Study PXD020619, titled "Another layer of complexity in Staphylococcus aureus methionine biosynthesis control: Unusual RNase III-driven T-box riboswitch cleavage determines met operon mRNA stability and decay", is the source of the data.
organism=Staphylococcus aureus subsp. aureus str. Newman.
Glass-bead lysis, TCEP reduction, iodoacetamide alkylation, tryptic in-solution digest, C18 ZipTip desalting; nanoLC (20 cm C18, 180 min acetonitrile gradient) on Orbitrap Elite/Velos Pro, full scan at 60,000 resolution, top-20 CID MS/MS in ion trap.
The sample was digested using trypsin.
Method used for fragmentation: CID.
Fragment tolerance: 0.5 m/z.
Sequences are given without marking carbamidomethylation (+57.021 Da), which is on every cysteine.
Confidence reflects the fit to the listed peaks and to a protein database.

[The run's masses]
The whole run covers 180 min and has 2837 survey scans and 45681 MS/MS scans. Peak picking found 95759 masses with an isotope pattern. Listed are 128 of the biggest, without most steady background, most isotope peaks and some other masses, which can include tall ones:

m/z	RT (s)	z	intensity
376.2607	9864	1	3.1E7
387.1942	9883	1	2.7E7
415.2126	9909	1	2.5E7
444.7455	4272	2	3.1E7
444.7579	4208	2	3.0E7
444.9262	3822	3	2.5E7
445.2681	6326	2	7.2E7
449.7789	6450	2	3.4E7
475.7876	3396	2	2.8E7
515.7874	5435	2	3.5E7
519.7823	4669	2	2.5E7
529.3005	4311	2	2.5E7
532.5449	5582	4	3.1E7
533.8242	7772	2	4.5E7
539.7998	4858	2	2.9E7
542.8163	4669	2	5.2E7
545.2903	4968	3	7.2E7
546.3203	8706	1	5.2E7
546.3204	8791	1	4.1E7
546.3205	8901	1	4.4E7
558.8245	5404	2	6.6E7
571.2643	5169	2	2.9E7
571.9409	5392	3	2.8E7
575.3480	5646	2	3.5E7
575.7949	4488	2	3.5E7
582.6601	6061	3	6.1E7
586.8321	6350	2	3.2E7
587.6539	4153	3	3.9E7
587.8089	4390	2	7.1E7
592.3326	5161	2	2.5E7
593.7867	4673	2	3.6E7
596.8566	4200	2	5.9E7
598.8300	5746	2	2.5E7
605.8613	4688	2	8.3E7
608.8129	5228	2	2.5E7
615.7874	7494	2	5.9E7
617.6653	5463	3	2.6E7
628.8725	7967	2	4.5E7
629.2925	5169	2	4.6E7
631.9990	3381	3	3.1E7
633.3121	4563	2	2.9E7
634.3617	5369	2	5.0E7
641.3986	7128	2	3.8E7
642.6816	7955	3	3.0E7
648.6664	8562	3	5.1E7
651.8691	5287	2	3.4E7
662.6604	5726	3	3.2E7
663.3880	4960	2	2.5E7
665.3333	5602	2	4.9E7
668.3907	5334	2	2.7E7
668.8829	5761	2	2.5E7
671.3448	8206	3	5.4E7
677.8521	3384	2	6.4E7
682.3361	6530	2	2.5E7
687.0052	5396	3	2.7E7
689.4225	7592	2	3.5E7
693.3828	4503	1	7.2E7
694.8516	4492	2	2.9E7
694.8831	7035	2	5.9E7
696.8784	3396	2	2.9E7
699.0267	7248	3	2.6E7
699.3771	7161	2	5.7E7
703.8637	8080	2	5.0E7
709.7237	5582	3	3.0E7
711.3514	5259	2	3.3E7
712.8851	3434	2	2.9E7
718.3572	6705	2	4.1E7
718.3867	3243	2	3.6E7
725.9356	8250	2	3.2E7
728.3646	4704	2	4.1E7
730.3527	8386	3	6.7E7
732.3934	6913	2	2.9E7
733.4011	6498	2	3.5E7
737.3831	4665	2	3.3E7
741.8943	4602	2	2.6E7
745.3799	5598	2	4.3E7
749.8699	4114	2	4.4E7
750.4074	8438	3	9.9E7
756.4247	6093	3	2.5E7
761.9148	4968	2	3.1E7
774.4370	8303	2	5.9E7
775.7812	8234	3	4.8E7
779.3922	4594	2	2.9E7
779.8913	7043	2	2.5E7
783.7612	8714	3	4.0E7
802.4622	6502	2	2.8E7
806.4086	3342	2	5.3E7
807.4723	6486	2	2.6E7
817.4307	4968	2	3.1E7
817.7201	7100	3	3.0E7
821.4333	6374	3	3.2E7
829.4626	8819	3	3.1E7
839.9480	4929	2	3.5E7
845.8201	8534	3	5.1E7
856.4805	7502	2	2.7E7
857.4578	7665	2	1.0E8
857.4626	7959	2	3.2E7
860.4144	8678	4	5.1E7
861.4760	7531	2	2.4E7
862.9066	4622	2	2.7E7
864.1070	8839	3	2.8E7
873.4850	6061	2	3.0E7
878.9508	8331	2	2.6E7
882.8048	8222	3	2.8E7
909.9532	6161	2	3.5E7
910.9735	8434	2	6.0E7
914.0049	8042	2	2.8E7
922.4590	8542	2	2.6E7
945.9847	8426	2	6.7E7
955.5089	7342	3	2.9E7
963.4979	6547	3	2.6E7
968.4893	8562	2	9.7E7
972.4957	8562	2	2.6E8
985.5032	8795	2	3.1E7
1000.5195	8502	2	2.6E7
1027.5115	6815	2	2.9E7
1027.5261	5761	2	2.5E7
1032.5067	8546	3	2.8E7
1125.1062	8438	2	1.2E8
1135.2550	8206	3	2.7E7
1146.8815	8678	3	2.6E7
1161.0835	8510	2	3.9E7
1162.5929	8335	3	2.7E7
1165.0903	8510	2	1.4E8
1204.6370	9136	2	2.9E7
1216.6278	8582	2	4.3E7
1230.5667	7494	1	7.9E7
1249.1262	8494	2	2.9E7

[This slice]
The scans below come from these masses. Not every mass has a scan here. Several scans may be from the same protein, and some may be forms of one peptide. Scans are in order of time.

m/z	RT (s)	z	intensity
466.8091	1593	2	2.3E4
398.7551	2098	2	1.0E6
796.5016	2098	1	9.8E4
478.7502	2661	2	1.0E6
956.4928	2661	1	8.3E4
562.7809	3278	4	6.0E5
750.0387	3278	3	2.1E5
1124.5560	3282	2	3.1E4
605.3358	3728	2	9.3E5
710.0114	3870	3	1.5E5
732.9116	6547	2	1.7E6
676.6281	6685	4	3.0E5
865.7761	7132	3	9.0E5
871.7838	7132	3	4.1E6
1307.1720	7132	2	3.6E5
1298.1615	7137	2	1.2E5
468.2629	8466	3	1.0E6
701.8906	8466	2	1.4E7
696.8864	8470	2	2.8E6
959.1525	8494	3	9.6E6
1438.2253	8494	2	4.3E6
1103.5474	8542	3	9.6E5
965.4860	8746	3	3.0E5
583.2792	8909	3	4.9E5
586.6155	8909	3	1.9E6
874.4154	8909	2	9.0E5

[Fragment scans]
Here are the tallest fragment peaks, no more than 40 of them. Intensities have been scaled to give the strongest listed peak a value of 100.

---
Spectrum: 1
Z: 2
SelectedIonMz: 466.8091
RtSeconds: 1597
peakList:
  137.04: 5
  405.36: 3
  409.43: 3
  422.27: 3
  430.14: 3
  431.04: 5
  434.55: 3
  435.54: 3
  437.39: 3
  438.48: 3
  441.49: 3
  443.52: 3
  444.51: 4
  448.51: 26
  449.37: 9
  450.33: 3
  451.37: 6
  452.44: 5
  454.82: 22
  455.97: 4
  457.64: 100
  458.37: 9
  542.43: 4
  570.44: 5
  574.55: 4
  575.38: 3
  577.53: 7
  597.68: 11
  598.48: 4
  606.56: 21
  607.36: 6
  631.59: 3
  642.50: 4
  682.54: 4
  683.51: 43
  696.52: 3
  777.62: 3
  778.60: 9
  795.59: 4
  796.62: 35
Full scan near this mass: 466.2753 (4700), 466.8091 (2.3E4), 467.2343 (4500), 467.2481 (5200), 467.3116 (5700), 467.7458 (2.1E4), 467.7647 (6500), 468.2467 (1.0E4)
Ranked matches:
1) K[+8.0142]ILATSVGK[+8.0142] (very likely, 95%)
Protein: DNA-directed RNA polymerase subunit beta' (rpoC, P60284)
Interpreted peaks: {"y6": 570.44, "y7": 683.51, "y8": 796.62, "b4": 434.55, "b8": 778.60, "p-H2O^2+": 457.64}

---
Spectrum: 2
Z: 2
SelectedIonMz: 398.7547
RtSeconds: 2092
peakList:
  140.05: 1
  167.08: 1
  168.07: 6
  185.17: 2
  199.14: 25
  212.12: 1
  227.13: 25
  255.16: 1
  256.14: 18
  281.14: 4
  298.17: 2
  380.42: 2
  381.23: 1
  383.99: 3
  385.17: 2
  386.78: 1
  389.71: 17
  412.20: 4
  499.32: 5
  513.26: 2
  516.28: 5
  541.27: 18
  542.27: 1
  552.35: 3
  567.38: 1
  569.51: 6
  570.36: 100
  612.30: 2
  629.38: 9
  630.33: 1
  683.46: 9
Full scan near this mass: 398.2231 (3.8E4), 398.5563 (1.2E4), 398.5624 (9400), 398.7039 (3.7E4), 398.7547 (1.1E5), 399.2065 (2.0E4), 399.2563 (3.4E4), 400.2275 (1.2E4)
Against scan 1, the neutral mass is about 136.11 Da lighter. The peaks in common include that scan's y6 and y7. Moved by the same mass: scan 1's b4 to 298.17 (b3 here).
Ranked matches:
1) ILATSVGK[+8.0142] (near certain, 99%)
Protein: DNA-directed RNA polymerase subunit beta' (rpoC, P60284)
Interpreted peaks: {"y2": 212.12, "y5": 499.32, "y6": 570.36, "y7": 683.46, "b2": 227.13, "b3": 298.17, "y6-H2O": 552.35, "b6-H2O": 567.38, "a2": 199.14, "p-H2O^2+": 389.71}

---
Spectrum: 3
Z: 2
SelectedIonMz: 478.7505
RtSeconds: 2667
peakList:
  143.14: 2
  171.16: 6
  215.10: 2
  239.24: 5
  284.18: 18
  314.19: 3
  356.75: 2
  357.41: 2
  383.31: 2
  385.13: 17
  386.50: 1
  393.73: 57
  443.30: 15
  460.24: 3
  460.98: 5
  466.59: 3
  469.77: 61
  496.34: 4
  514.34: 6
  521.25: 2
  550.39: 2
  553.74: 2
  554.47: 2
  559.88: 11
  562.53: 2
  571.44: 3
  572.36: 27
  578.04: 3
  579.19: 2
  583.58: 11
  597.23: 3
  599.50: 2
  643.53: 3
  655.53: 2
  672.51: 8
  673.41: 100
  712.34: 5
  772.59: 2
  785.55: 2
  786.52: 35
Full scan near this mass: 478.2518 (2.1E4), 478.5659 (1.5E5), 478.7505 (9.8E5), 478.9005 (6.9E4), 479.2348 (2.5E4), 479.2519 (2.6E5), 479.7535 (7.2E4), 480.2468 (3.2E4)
Ranked matches:
1) GLITEEER[+10.0083] (near certain, 99%)
Protein: DNA-directed RNA polymerase subunit beta' (rpoC, P60284)
Interpreted peaks: {"y2": 314.19, "y3": 443.30, "y4": 572.36, "y5": 673.41, "y6": 786.52, "y6^2+": 393.73, "b2": 171.16, "b3": 284.18, "b5": 514.34, "b6": 643.53, "b5-H2O": 496.34, "a2": 143.14, "p-H2O^2+": 469.77}

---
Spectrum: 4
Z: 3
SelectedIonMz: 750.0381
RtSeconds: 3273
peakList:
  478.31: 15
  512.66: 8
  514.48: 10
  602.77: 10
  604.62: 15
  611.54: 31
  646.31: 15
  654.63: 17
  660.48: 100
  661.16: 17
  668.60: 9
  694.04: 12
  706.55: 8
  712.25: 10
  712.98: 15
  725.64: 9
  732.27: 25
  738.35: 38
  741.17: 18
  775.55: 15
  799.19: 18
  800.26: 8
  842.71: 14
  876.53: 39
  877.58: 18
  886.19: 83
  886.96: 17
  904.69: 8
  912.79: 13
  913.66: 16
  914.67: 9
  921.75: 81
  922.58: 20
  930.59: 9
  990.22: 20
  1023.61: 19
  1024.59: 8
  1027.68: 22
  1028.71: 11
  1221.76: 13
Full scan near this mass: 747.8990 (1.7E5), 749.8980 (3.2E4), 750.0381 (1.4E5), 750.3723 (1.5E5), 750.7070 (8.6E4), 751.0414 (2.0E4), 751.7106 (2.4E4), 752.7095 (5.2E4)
Ranked matches:
1) IGVHASSFNNPTFTEEQNKK (near certain, 99%)
Protein: DNA-directed RNA polymerase subunit beta' (rpoC, P60284)
Interpreted peaks: {"y5": 646.31, "y6": 775.55, "y7": 876.53, "y8": 1023.61, "y8^2+": 512.66, "y10": 1221.76, "y10^2+": 611.54, "y11^2+": 668.60, "y12^2+": 725.64, "y13^2+": 799.19, "y14^2+": 842.71, "y15^2+": 886.19, "y16^2+": 921.75, "y17^2+": 990.22, "y17^3+": 660.48, "b5": 478.31, "b9": 913.66, "b10": 1027.68, "b10^2+": 514.48, "b17^2+": 930.59, "b12-H2O^2+": 604.62, "y7 iso1": 877.58, "b9 iso1": 914.67, "y8 iso1": 1024.59, "b10 iso1": 1028.71}

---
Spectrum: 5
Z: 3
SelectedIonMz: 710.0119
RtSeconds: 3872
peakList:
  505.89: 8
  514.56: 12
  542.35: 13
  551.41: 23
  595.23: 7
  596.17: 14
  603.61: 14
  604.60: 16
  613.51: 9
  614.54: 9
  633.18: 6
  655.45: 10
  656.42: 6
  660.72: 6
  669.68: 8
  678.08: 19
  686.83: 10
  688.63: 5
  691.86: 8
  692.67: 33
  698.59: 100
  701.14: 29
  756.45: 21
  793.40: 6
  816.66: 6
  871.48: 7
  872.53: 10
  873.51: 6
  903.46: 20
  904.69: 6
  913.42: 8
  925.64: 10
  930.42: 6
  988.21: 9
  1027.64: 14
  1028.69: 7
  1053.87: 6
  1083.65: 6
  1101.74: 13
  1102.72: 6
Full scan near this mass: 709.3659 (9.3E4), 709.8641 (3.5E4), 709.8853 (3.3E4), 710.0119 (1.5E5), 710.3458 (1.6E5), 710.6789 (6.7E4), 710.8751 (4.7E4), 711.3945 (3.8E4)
Against scan 4, the neutral mass is about 120.08 Da lighter. Recurring here: scan 4's b9, b10 and b10^2+. Moved by the same mass, divided by the ion's charge: scan 4's y6 to 655.45 (y5 here), y7 to 756.45 (y6 here), y8 to 903.46 (y7 here), y10 to 1101.74 (y9 here), y10^2+ to 551.41 (y9^2+ here).
Ranked matches:
1) IGVHASSFNNPTFTEEQNK[+8.0142] (very likely, 85%)
Protein: DNA-directed RNA polymerase subunit beta' (rpoC, P60284)
Interpreted peaks: {"y5": 655.45, "y6": 756.45, "y7": 903.46, "y9": 1101.74, "y9^2+": 551.41, "b9": 913.42, "b10": 1027.64, "b10^2+": 514.56, "b12^2+": 613.51, "b13^2+": 686.83, "y9-H2O": 1083.65, "b12-H2O^2+": 604.60, "b13-H2O^2+": 678.08, "b10 iso1": 1028.69, "y9 iso1": 1102.72}

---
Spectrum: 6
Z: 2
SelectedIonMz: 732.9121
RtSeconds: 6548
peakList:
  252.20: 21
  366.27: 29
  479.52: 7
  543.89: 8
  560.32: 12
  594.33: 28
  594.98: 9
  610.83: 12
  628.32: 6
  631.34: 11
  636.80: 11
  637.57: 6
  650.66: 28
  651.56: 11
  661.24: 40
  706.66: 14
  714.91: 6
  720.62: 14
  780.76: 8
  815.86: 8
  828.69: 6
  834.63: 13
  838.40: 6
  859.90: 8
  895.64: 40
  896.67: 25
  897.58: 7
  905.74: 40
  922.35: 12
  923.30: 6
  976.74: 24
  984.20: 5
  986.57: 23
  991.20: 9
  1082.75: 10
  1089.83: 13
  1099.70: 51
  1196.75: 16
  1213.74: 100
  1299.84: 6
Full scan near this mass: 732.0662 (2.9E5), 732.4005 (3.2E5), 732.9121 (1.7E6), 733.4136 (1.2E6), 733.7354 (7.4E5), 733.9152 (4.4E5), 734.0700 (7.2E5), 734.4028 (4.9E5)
Ranked matches:
1) MLMLAAQNILNPK[+8.0142] (near certain, 99%)
Protein: DNA-directed RNA polymerase subunit beta' (rpoC, P60284)
Interpreted peaks: {"y2": 252.20, "y3": 366.27, "y4": 479.52, "y6": 706.66, "y7": 834.63, "y8": 905.74, "y9": 976.74, "y10": 1089.83, "y11^2+": 610.83, "b5": 560.32, "b6": 631.34, "b9": 986.57, "b10": 1099.70, "b11": 1213.74, "b10-NH3": 1082.75, "b11-NH3": 1196.75}

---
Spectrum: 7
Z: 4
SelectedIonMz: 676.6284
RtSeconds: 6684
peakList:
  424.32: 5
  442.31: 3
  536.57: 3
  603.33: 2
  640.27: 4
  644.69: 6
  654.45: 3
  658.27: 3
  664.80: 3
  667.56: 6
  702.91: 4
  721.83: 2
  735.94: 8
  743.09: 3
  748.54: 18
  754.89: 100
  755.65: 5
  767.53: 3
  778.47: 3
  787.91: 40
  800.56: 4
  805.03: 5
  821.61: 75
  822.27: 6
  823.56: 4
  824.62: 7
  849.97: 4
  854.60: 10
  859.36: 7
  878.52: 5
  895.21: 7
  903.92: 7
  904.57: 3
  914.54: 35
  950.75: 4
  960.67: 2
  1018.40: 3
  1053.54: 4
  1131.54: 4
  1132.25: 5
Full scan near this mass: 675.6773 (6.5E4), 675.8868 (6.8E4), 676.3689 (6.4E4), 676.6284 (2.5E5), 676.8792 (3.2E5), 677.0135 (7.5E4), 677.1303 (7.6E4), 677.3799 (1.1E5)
Ranked matches:
1) AGITVGVADIVVLPDK[+8.0142]QQILDEHEK[+8.0142] (near certain, 99%)
Protein: DNA-directed RNA polymerase subunit beta' (rpoC, P60284)
Interpreted peaks: {"y6": 778.47, "y12^2+": 748.54, "y13^2+": 805.03, "y14^2+": 854.60, "y15^2+": 903.92, "y16^2+": 960.67, "y18^2+": 1053.54, "y19^3+": 735.94, "y20^2+": 1131.54, "y20^3+": 754.89, "y21^3+": 787.91, "y22^3+": 821.61, "b5": 442.31, "b5-H2O": 424.32}

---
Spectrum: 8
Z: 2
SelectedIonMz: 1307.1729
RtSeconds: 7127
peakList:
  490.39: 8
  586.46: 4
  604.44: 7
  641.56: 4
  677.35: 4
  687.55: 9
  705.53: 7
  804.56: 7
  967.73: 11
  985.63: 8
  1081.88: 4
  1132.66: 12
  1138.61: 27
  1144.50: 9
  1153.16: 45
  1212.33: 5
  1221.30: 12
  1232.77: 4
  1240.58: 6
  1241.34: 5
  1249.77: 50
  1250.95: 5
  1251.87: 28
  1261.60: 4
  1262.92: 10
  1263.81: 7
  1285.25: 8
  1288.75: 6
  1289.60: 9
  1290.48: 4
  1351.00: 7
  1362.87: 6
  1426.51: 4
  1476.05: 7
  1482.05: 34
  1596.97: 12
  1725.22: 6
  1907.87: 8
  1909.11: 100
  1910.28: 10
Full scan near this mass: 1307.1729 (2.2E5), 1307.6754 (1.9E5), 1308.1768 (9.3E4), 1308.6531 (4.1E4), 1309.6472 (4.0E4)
Ranked matches:
1) DGK[+8.0142]PVVTPSQDMVLGNYYLTLER[+10.0083] (near certain, 99%)
Protein: DNA-directed RNA polymerase subunit beta' (rpoC, P60284)
Interpreted peaks: {"y5": 641.56, "y6": 804.56, "y7": 967.73, "y8": 1081.88, "y9": 1138.61, "y10": 1251.87, "y11": 1351.00, "y12": 1482.05, "y13": 1596.97, "y14": 1725.22, "y16": 1909.11, "y20^2+": 1153.16, "y21^2+": 1221.30, "y22^2+": 1249.77, "b6": 604.44, "b7": 705.53, "b11": 1132.66, "b13": 1362.87, "b14": 1476.05, "y20-H2O^2+": 1144.50, "y21-H2O^2+": 1212.33, "b6-H2O": 586.46, "b7-H2O": 687.55, "y16 iso1": 1910.28}

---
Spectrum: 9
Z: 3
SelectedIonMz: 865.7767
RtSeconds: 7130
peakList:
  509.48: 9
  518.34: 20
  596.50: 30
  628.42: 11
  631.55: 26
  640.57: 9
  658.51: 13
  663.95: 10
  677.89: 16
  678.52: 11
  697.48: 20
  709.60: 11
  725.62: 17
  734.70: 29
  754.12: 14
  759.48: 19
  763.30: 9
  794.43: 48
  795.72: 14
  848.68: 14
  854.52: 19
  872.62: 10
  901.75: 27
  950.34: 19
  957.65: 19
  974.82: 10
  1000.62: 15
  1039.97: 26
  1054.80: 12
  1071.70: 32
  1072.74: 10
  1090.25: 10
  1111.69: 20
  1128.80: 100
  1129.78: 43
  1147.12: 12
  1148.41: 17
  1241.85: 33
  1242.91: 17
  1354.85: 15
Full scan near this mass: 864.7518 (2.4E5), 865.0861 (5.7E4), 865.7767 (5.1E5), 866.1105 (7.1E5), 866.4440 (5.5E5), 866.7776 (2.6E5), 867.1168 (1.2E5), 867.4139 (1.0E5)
Ranked matches:
1) DGKPVVTPSQDMVLGNYYLTLER (near certain, 99%)
Protein: DNA-directed RNA polymerase subunit beta' (rpoC, P60284)
Interpreted peaks: {"y4": 518.34, "y5": 631.55, "y7": 957.65, "y8": 1071.70, "y9": 1128.80, "y10": 1241.85, "y16^2+": 950.34, "y17^2+": 1000.62, "y20^2+": 1148.41, "b6": 596.50, "b7": 697.48, "b12^2+": 628.42, "b13": 1354.85, "b13^2+": 677.89, "b14^2+": 734.70, "b15^2+": 763.30, "b19^2+": 1039.97, "b20^2+": 1090.25, "y9-NH3": 1111.69, "b14-H2O^2+": 725.62, "b15-H2O^2+": 754.12, "y15^2+ or b17^2+": 901.75, "y8 iso1": 1072.74, "y9 iso1": 1129.78, "y10 iso1": 1242.91}

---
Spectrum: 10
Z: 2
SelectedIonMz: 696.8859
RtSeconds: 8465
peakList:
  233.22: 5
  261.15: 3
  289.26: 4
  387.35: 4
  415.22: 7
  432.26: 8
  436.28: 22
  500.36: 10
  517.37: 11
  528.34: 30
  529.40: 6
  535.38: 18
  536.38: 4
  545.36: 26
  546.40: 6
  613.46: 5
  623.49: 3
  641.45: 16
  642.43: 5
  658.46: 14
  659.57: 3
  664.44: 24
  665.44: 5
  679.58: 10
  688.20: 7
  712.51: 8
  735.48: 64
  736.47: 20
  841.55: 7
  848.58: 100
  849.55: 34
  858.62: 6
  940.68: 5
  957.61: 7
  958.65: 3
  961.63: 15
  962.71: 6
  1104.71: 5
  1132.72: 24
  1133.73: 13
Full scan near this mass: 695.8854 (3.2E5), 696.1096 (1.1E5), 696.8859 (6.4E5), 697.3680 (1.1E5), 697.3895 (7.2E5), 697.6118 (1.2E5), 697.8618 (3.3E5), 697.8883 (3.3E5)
Ranked matches:
1) FLGNIIAEVFNR (near certain, 99%)
Protein: DNA-directed RNA polymerase subunit beta' (rpoC, P60284)
Interpreted peaks: {"y2": 289.26, "y3": 436.28, "y4": 535.38, "y5": 664.44, "y6": 735.48, "y7": 848.58, "y8": 961.63, "y10": 1132.72, "y11^2+": 623.49, "b2": 261.15, "b4": 432.26, "b5": 545.36, "b6": 658.46, "b8": 858.62, "b9": 957.61, "b10": 1104.71, "b4-NH3": 415.22, "b5-NH3": 528.34, "b6-NH3": 641.45, "b7-NH3": 712.51, "b8-NH3": 841.55, "b9-NH3": 940.68, "a2": 233.22, "a5 or y4-H2O": 517.37, "p-H2O^2+": 688.20, "b5-NH3 iso1": 529.40, "y4 iso1": 536.38, "b5 iso1": 546.40, "b6-NH3 iso1": 642.43, "b6 iso1": 659.57, "y5 iso1": 665.44, "y6 iso1": 736.47, "y7 iso1": 849.55, "b9 iso1": 958.65, "y8 iso1": 962.71, "y10 iso1": 1133.73}

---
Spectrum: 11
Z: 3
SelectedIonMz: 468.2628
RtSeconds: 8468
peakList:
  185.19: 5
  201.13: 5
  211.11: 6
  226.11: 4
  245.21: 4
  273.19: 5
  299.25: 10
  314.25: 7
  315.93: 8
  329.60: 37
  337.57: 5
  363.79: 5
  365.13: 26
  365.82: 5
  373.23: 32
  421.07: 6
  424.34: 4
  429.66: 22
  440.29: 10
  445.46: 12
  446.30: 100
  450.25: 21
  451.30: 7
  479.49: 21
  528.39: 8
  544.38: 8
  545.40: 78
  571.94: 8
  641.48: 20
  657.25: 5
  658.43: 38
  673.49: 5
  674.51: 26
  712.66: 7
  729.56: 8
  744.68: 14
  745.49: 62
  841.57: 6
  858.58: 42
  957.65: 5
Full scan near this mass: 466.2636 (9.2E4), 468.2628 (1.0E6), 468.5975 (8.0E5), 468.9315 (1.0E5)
Relative to scan 10, the neutral mass is about 10.01 Da heavier. Recurring here: scan 10's b6 and b9. Moved by the same mass: that scan's y2 to 299.25, y3 to 446.30, y5 to 674.51, y6 to 745.49.
Ranked matches:
1) FLGNIIAEVFNR[+10.0083] (near certain, 99%)
Protein: DNA-directed RNA polymerase subunit beta' (rpoC, P60284)
Interpreted peaks: {"y1": 185.19, "y2": 299.25, "y3": 446.30, "y5": 674.51, "y6": 745.49, "y6^2+": 373.23, "y10^2+": 571.94, "b6": 658.43, "b6^2+": 329.60, "b7": 729.56, "b9": 957.65, "b9^2+": 479.49, "b6-NH3": 641.48, "y7^2+ or b8^2+": 429.66, "b5-NH3 or y4-NH3": 528.39, "y4 or b5": 545.40, "y7 or b8": 858.58}

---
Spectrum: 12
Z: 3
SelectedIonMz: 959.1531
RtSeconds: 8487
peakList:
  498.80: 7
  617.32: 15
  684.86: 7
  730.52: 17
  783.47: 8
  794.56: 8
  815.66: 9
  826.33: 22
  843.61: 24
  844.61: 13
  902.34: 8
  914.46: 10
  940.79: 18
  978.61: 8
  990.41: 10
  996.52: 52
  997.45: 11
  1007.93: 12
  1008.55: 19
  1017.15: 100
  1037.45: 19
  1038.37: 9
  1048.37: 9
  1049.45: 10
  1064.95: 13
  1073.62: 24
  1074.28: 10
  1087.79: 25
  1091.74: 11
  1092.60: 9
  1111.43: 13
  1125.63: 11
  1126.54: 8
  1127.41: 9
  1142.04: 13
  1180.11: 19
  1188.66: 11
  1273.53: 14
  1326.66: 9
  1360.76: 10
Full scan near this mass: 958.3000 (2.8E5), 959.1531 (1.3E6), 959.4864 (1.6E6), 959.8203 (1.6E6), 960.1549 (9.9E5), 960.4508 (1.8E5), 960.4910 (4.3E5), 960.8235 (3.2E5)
Ranked matches:
1) IIFNEIIPDSFAYINEPTQENLER[+10.0083] (very likely, 90%)
Protein: DNA-directed RNA polymerase subunit beta' (rpoC, P60284)
Interpreted peaks: {"y8": 996.52, "y8^2+": 498.80, "y9": 1125.63, "y17^2+": 1017.15, "y18^2+": 1073.62, "b5": 617.32, "b6": 730.52, "b7": 843.61, "b12": 1360.76, "b16^2+": 940.79, "y8-H2O": 978.61, "b7 iso1": 844.61, "y8 iso1": 997.45, "y9 iso1": 1126.54}

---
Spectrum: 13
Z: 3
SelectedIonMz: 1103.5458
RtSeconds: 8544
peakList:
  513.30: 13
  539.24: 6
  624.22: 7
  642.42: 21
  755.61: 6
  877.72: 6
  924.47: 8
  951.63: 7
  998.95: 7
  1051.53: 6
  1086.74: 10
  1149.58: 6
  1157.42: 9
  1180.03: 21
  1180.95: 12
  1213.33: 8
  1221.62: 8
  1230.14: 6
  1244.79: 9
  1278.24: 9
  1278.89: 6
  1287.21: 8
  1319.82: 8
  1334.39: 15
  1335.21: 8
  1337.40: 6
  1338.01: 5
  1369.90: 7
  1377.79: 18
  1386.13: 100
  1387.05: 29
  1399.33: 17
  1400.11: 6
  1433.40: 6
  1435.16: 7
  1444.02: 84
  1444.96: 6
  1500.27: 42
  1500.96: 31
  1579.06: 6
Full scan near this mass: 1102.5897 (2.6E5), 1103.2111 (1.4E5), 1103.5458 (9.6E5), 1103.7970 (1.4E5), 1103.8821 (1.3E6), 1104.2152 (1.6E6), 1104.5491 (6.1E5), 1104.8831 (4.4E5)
Ranked matches:
1) YFIDPTTLGEGGLK[+8.0142]EYFENEELIEPFNK[+8.0142] (very likely, 90%)
Protein: DNA-directed RNA polymerase subunit beta' (rpoC, P60284)
Interpreted peaks: {"y4": 513.30, "y5": 642.42, "y6": 755.61, "y11": 1369.90, "y18^2+": 1086.74, "y20^2+": 1180.03, "y23^2+": 1337.40, "y24^2+": 1386.13, "y24^3+": 924.47, "b4": 539.24, "b8": 951.63, "b14": 1500.96, "b23^2+": 1334.39}

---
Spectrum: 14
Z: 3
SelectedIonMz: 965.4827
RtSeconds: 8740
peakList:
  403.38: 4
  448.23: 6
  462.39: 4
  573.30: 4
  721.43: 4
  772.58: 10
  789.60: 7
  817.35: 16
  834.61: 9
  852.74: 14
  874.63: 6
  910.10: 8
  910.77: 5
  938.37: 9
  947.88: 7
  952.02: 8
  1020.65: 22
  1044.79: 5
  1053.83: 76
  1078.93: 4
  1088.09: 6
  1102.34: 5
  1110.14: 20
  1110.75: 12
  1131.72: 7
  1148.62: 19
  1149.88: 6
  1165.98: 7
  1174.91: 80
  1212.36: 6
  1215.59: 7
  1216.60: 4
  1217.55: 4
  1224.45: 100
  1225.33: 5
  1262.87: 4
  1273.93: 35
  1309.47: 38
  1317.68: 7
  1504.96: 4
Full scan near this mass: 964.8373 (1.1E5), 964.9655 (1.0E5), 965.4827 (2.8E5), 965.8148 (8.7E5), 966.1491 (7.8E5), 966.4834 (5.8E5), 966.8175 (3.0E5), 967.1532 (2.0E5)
Ranked matches:
1) YNAVVEIWTDAKDQIQGELMQSLDK (near certain, 99%)
Protein: DNA-directed RNA polymerase subunit beta' (rpoC, P60284)
Interpreted peaks: {"y4": 462.39, "y6": 721.43, "y7": 834.61, "y9": 1020.65, "y10": 1148.62, "y13": 1504.96, "y15^2+": 852.74, "y16^2+": 910.10, "y18^2+": 1053.83, "y19^2+": 1110.14, "y20^2+": 1174.91, "y21^2+": 1224.45, "y22^2+": 1273.93, "y23^2+": 1309.47, "b4": 448.23, "b7": 789.60, "b11": 1262.87, "b16^2+": 938.37, "y10-NH3": 1131.72, "y18-H2O^2+": 1044.79, "b7-NH3": 772.58, "y14^2+ or b14^2+": 817.35}

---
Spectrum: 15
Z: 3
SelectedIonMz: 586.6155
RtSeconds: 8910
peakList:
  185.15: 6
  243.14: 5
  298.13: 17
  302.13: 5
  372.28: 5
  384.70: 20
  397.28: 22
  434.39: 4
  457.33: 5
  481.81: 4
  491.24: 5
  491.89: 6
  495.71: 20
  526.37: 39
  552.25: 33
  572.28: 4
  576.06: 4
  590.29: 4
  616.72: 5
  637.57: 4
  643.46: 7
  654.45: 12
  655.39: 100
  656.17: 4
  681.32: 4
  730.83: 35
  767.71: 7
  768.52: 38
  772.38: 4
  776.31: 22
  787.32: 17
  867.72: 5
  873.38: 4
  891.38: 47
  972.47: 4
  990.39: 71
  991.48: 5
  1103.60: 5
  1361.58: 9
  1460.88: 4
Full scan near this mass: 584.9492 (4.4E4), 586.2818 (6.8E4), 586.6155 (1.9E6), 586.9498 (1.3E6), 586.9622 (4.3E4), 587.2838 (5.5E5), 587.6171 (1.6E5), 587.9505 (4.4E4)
Ranked matches:
1) MDDEVWDVLEEVIR[+10.0083] (near certain, 99%)
Protein: DNA-directed RNA polymerase subunit beta' (rpoC, P60284)
Interpreted peaks: {"y1": 185.15, "y2": 298.13, "y3": 397.28, "y4": 526.37, "y5": 655.39, "y6": 768.52, "y6^2+": 384.70, "y7": 867.72, "y7^2+": 434.39, "y8^2+": 491.89, "b4": 491.24, "b5": 590.29, "b6": 776.31, "b7": 891.38, "b8": 990.39, "b8^2+": 495.71, "b9": 1103.60, "b9^2+": 552.25, "b10^2+": 616.72, "b11": 1361.58, "b11^2+": 681.32, "b12^2+": 730.83, "b13^2+": 787.32, "y9-H2O^2+": 576.06, "b5-H2O": 572.28, "b7-H2O": 873.38, "b8-H2O": 972.47, "b8 iso1": 991.48}

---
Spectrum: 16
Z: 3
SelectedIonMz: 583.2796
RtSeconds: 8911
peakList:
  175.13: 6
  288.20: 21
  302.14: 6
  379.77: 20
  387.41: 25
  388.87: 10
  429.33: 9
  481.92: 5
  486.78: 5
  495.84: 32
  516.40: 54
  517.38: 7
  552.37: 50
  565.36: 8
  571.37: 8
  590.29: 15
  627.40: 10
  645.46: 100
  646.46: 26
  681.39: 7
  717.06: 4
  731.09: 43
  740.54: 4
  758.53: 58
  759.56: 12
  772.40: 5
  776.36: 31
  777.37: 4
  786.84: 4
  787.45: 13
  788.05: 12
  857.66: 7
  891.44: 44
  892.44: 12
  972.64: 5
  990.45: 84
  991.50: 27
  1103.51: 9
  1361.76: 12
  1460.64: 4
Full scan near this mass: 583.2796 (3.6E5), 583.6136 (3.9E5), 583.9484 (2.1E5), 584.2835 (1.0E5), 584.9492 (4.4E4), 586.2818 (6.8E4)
Against scan 15, the neutral mass is about 10.01 Da lighter. Shared peaks include scan 15's b8, b8^2+, b9, b9^2+, b11, b11^2+, b12^2+ and b13^2+. Shifted by that mass: that scan's y1 to 175.13, y2 to 288.20, y3 to 387.41, y4 to 516.40, y5 to 645.46.
Ranked matches:
1) MDDEVWDVLEEVIR (near certain, 99%)
Protein: DNA-directed RNA polymerase subunit beta' (rpoC, P60284)
Interpreted peaks: {"y1": 175.13, "y2": 288.20, "y3": 387.41, "y4": 516.40, "y5": 645.46, "y6": 758.53, "y6^2+": 379.77, "y7": 857.66, "y7^2+": 429.33, "y8": 972.64, "b5": 590.29, "b6": 776.36, "b6^2+": 388.87, "b7": 891.44, "b8": 990.45, "b8^2+": 495.84, "b9": 1103.51, "b9^2+": 552.37, "b11": 1361.76, "b11^2+": 681.39, "b12": 1460.64, "b12^2+": 731.09, "b13^2+": 787.45, "y5-H2O": 627.40, "y6-H2O": 740.54, "y4 iso1": 517.38, "y5 iso1": 646.46, "y6 iso1": 759.56, "b6 iso1": 777.37, "b7 iso1": 892.44, "b8 iso1": 991.50}

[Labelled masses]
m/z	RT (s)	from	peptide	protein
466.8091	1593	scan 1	K[+8.0142]ILATSVGK[+8.0142]	rpoC
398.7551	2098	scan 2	ILATSVGK[+8.0142]	rpoC
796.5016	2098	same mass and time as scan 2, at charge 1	ILATSVGK[+8.0142]	rpoC
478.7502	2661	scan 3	GLITEEER[+10.0083]	rpoC
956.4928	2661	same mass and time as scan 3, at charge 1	GLITEEER[+10.0083]	rpoC
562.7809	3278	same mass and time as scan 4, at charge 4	IGVHASSFNNPTFTEEQNKK	rpoC
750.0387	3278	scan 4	IGVHASSFNNPTFTEEQNKK	rpoC
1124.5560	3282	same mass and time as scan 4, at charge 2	IGVHASSFNNPTFTEEQNKK	rpoC
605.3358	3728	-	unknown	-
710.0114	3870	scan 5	IGVHASSFNNPTFTEEQNK[+8.0142]	rpoC
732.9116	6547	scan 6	MLMLAAQNILNPK[+8.0142]	rpoC
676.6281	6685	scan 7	AGITVGVADIVVLPDK[+8.0142]QQILDEHEK[+8.0142]	rpoC
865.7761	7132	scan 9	DGKPVVTPSQDMVLGNYYLTLER	rpoC
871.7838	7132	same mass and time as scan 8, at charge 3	DGK[+8.0142]PVVTPSQDMVLGNYYLTLER[+10.0083]	rpoC
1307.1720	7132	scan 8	DGK[+8.0142]PVVTPSQDMVLGNYYLTLER[+10.0083]	rpoC
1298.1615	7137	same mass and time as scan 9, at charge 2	DGKPVVTPSQDMVLGNYYLTLER	rpoC
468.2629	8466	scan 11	FLGNIIAEVFNR[+10.0083]	rpoC
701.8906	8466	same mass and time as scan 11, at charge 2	FLGNIIAEVFNR[+10.0083]	rpoC
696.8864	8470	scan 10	FLGNIIAEVFNR	rpoC
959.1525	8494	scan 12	IIFNEIIPDSFAYINEPTQENLER[+10.0083]	rpoC
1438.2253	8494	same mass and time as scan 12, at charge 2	IIFNEIIPDSFAYINEPTQENLER[+10.0083]	rpoC
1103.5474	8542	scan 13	YFIDPTTLGEGGLK[+8.0142]EYFENEELIEPFNK[+8.0142]	rpoC
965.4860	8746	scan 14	YNAVVEIWTDAKDQIQGELMQSLDK	rpoC
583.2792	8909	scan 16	MDDEVWDVLEEVIR	rpoC
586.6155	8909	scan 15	MDDEVWDVLEEVIR[+10.0083]	rpoC
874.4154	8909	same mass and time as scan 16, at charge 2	MDDEVWDVLEEVIR	rpoC

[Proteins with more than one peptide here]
- Scans 1, 2, 3, 4, 5, 6, 7, 8, 9, 10, 11, 12, 13, 14, 15 and 16: 13 peptides of DNA-directed RNA polymerase subunit beta' (rpoC, P60284). These scans cover residues 393-406, 471-506, 537-588, 594-621, 623-634, 658-682 and 694-726 of its 1207 residues.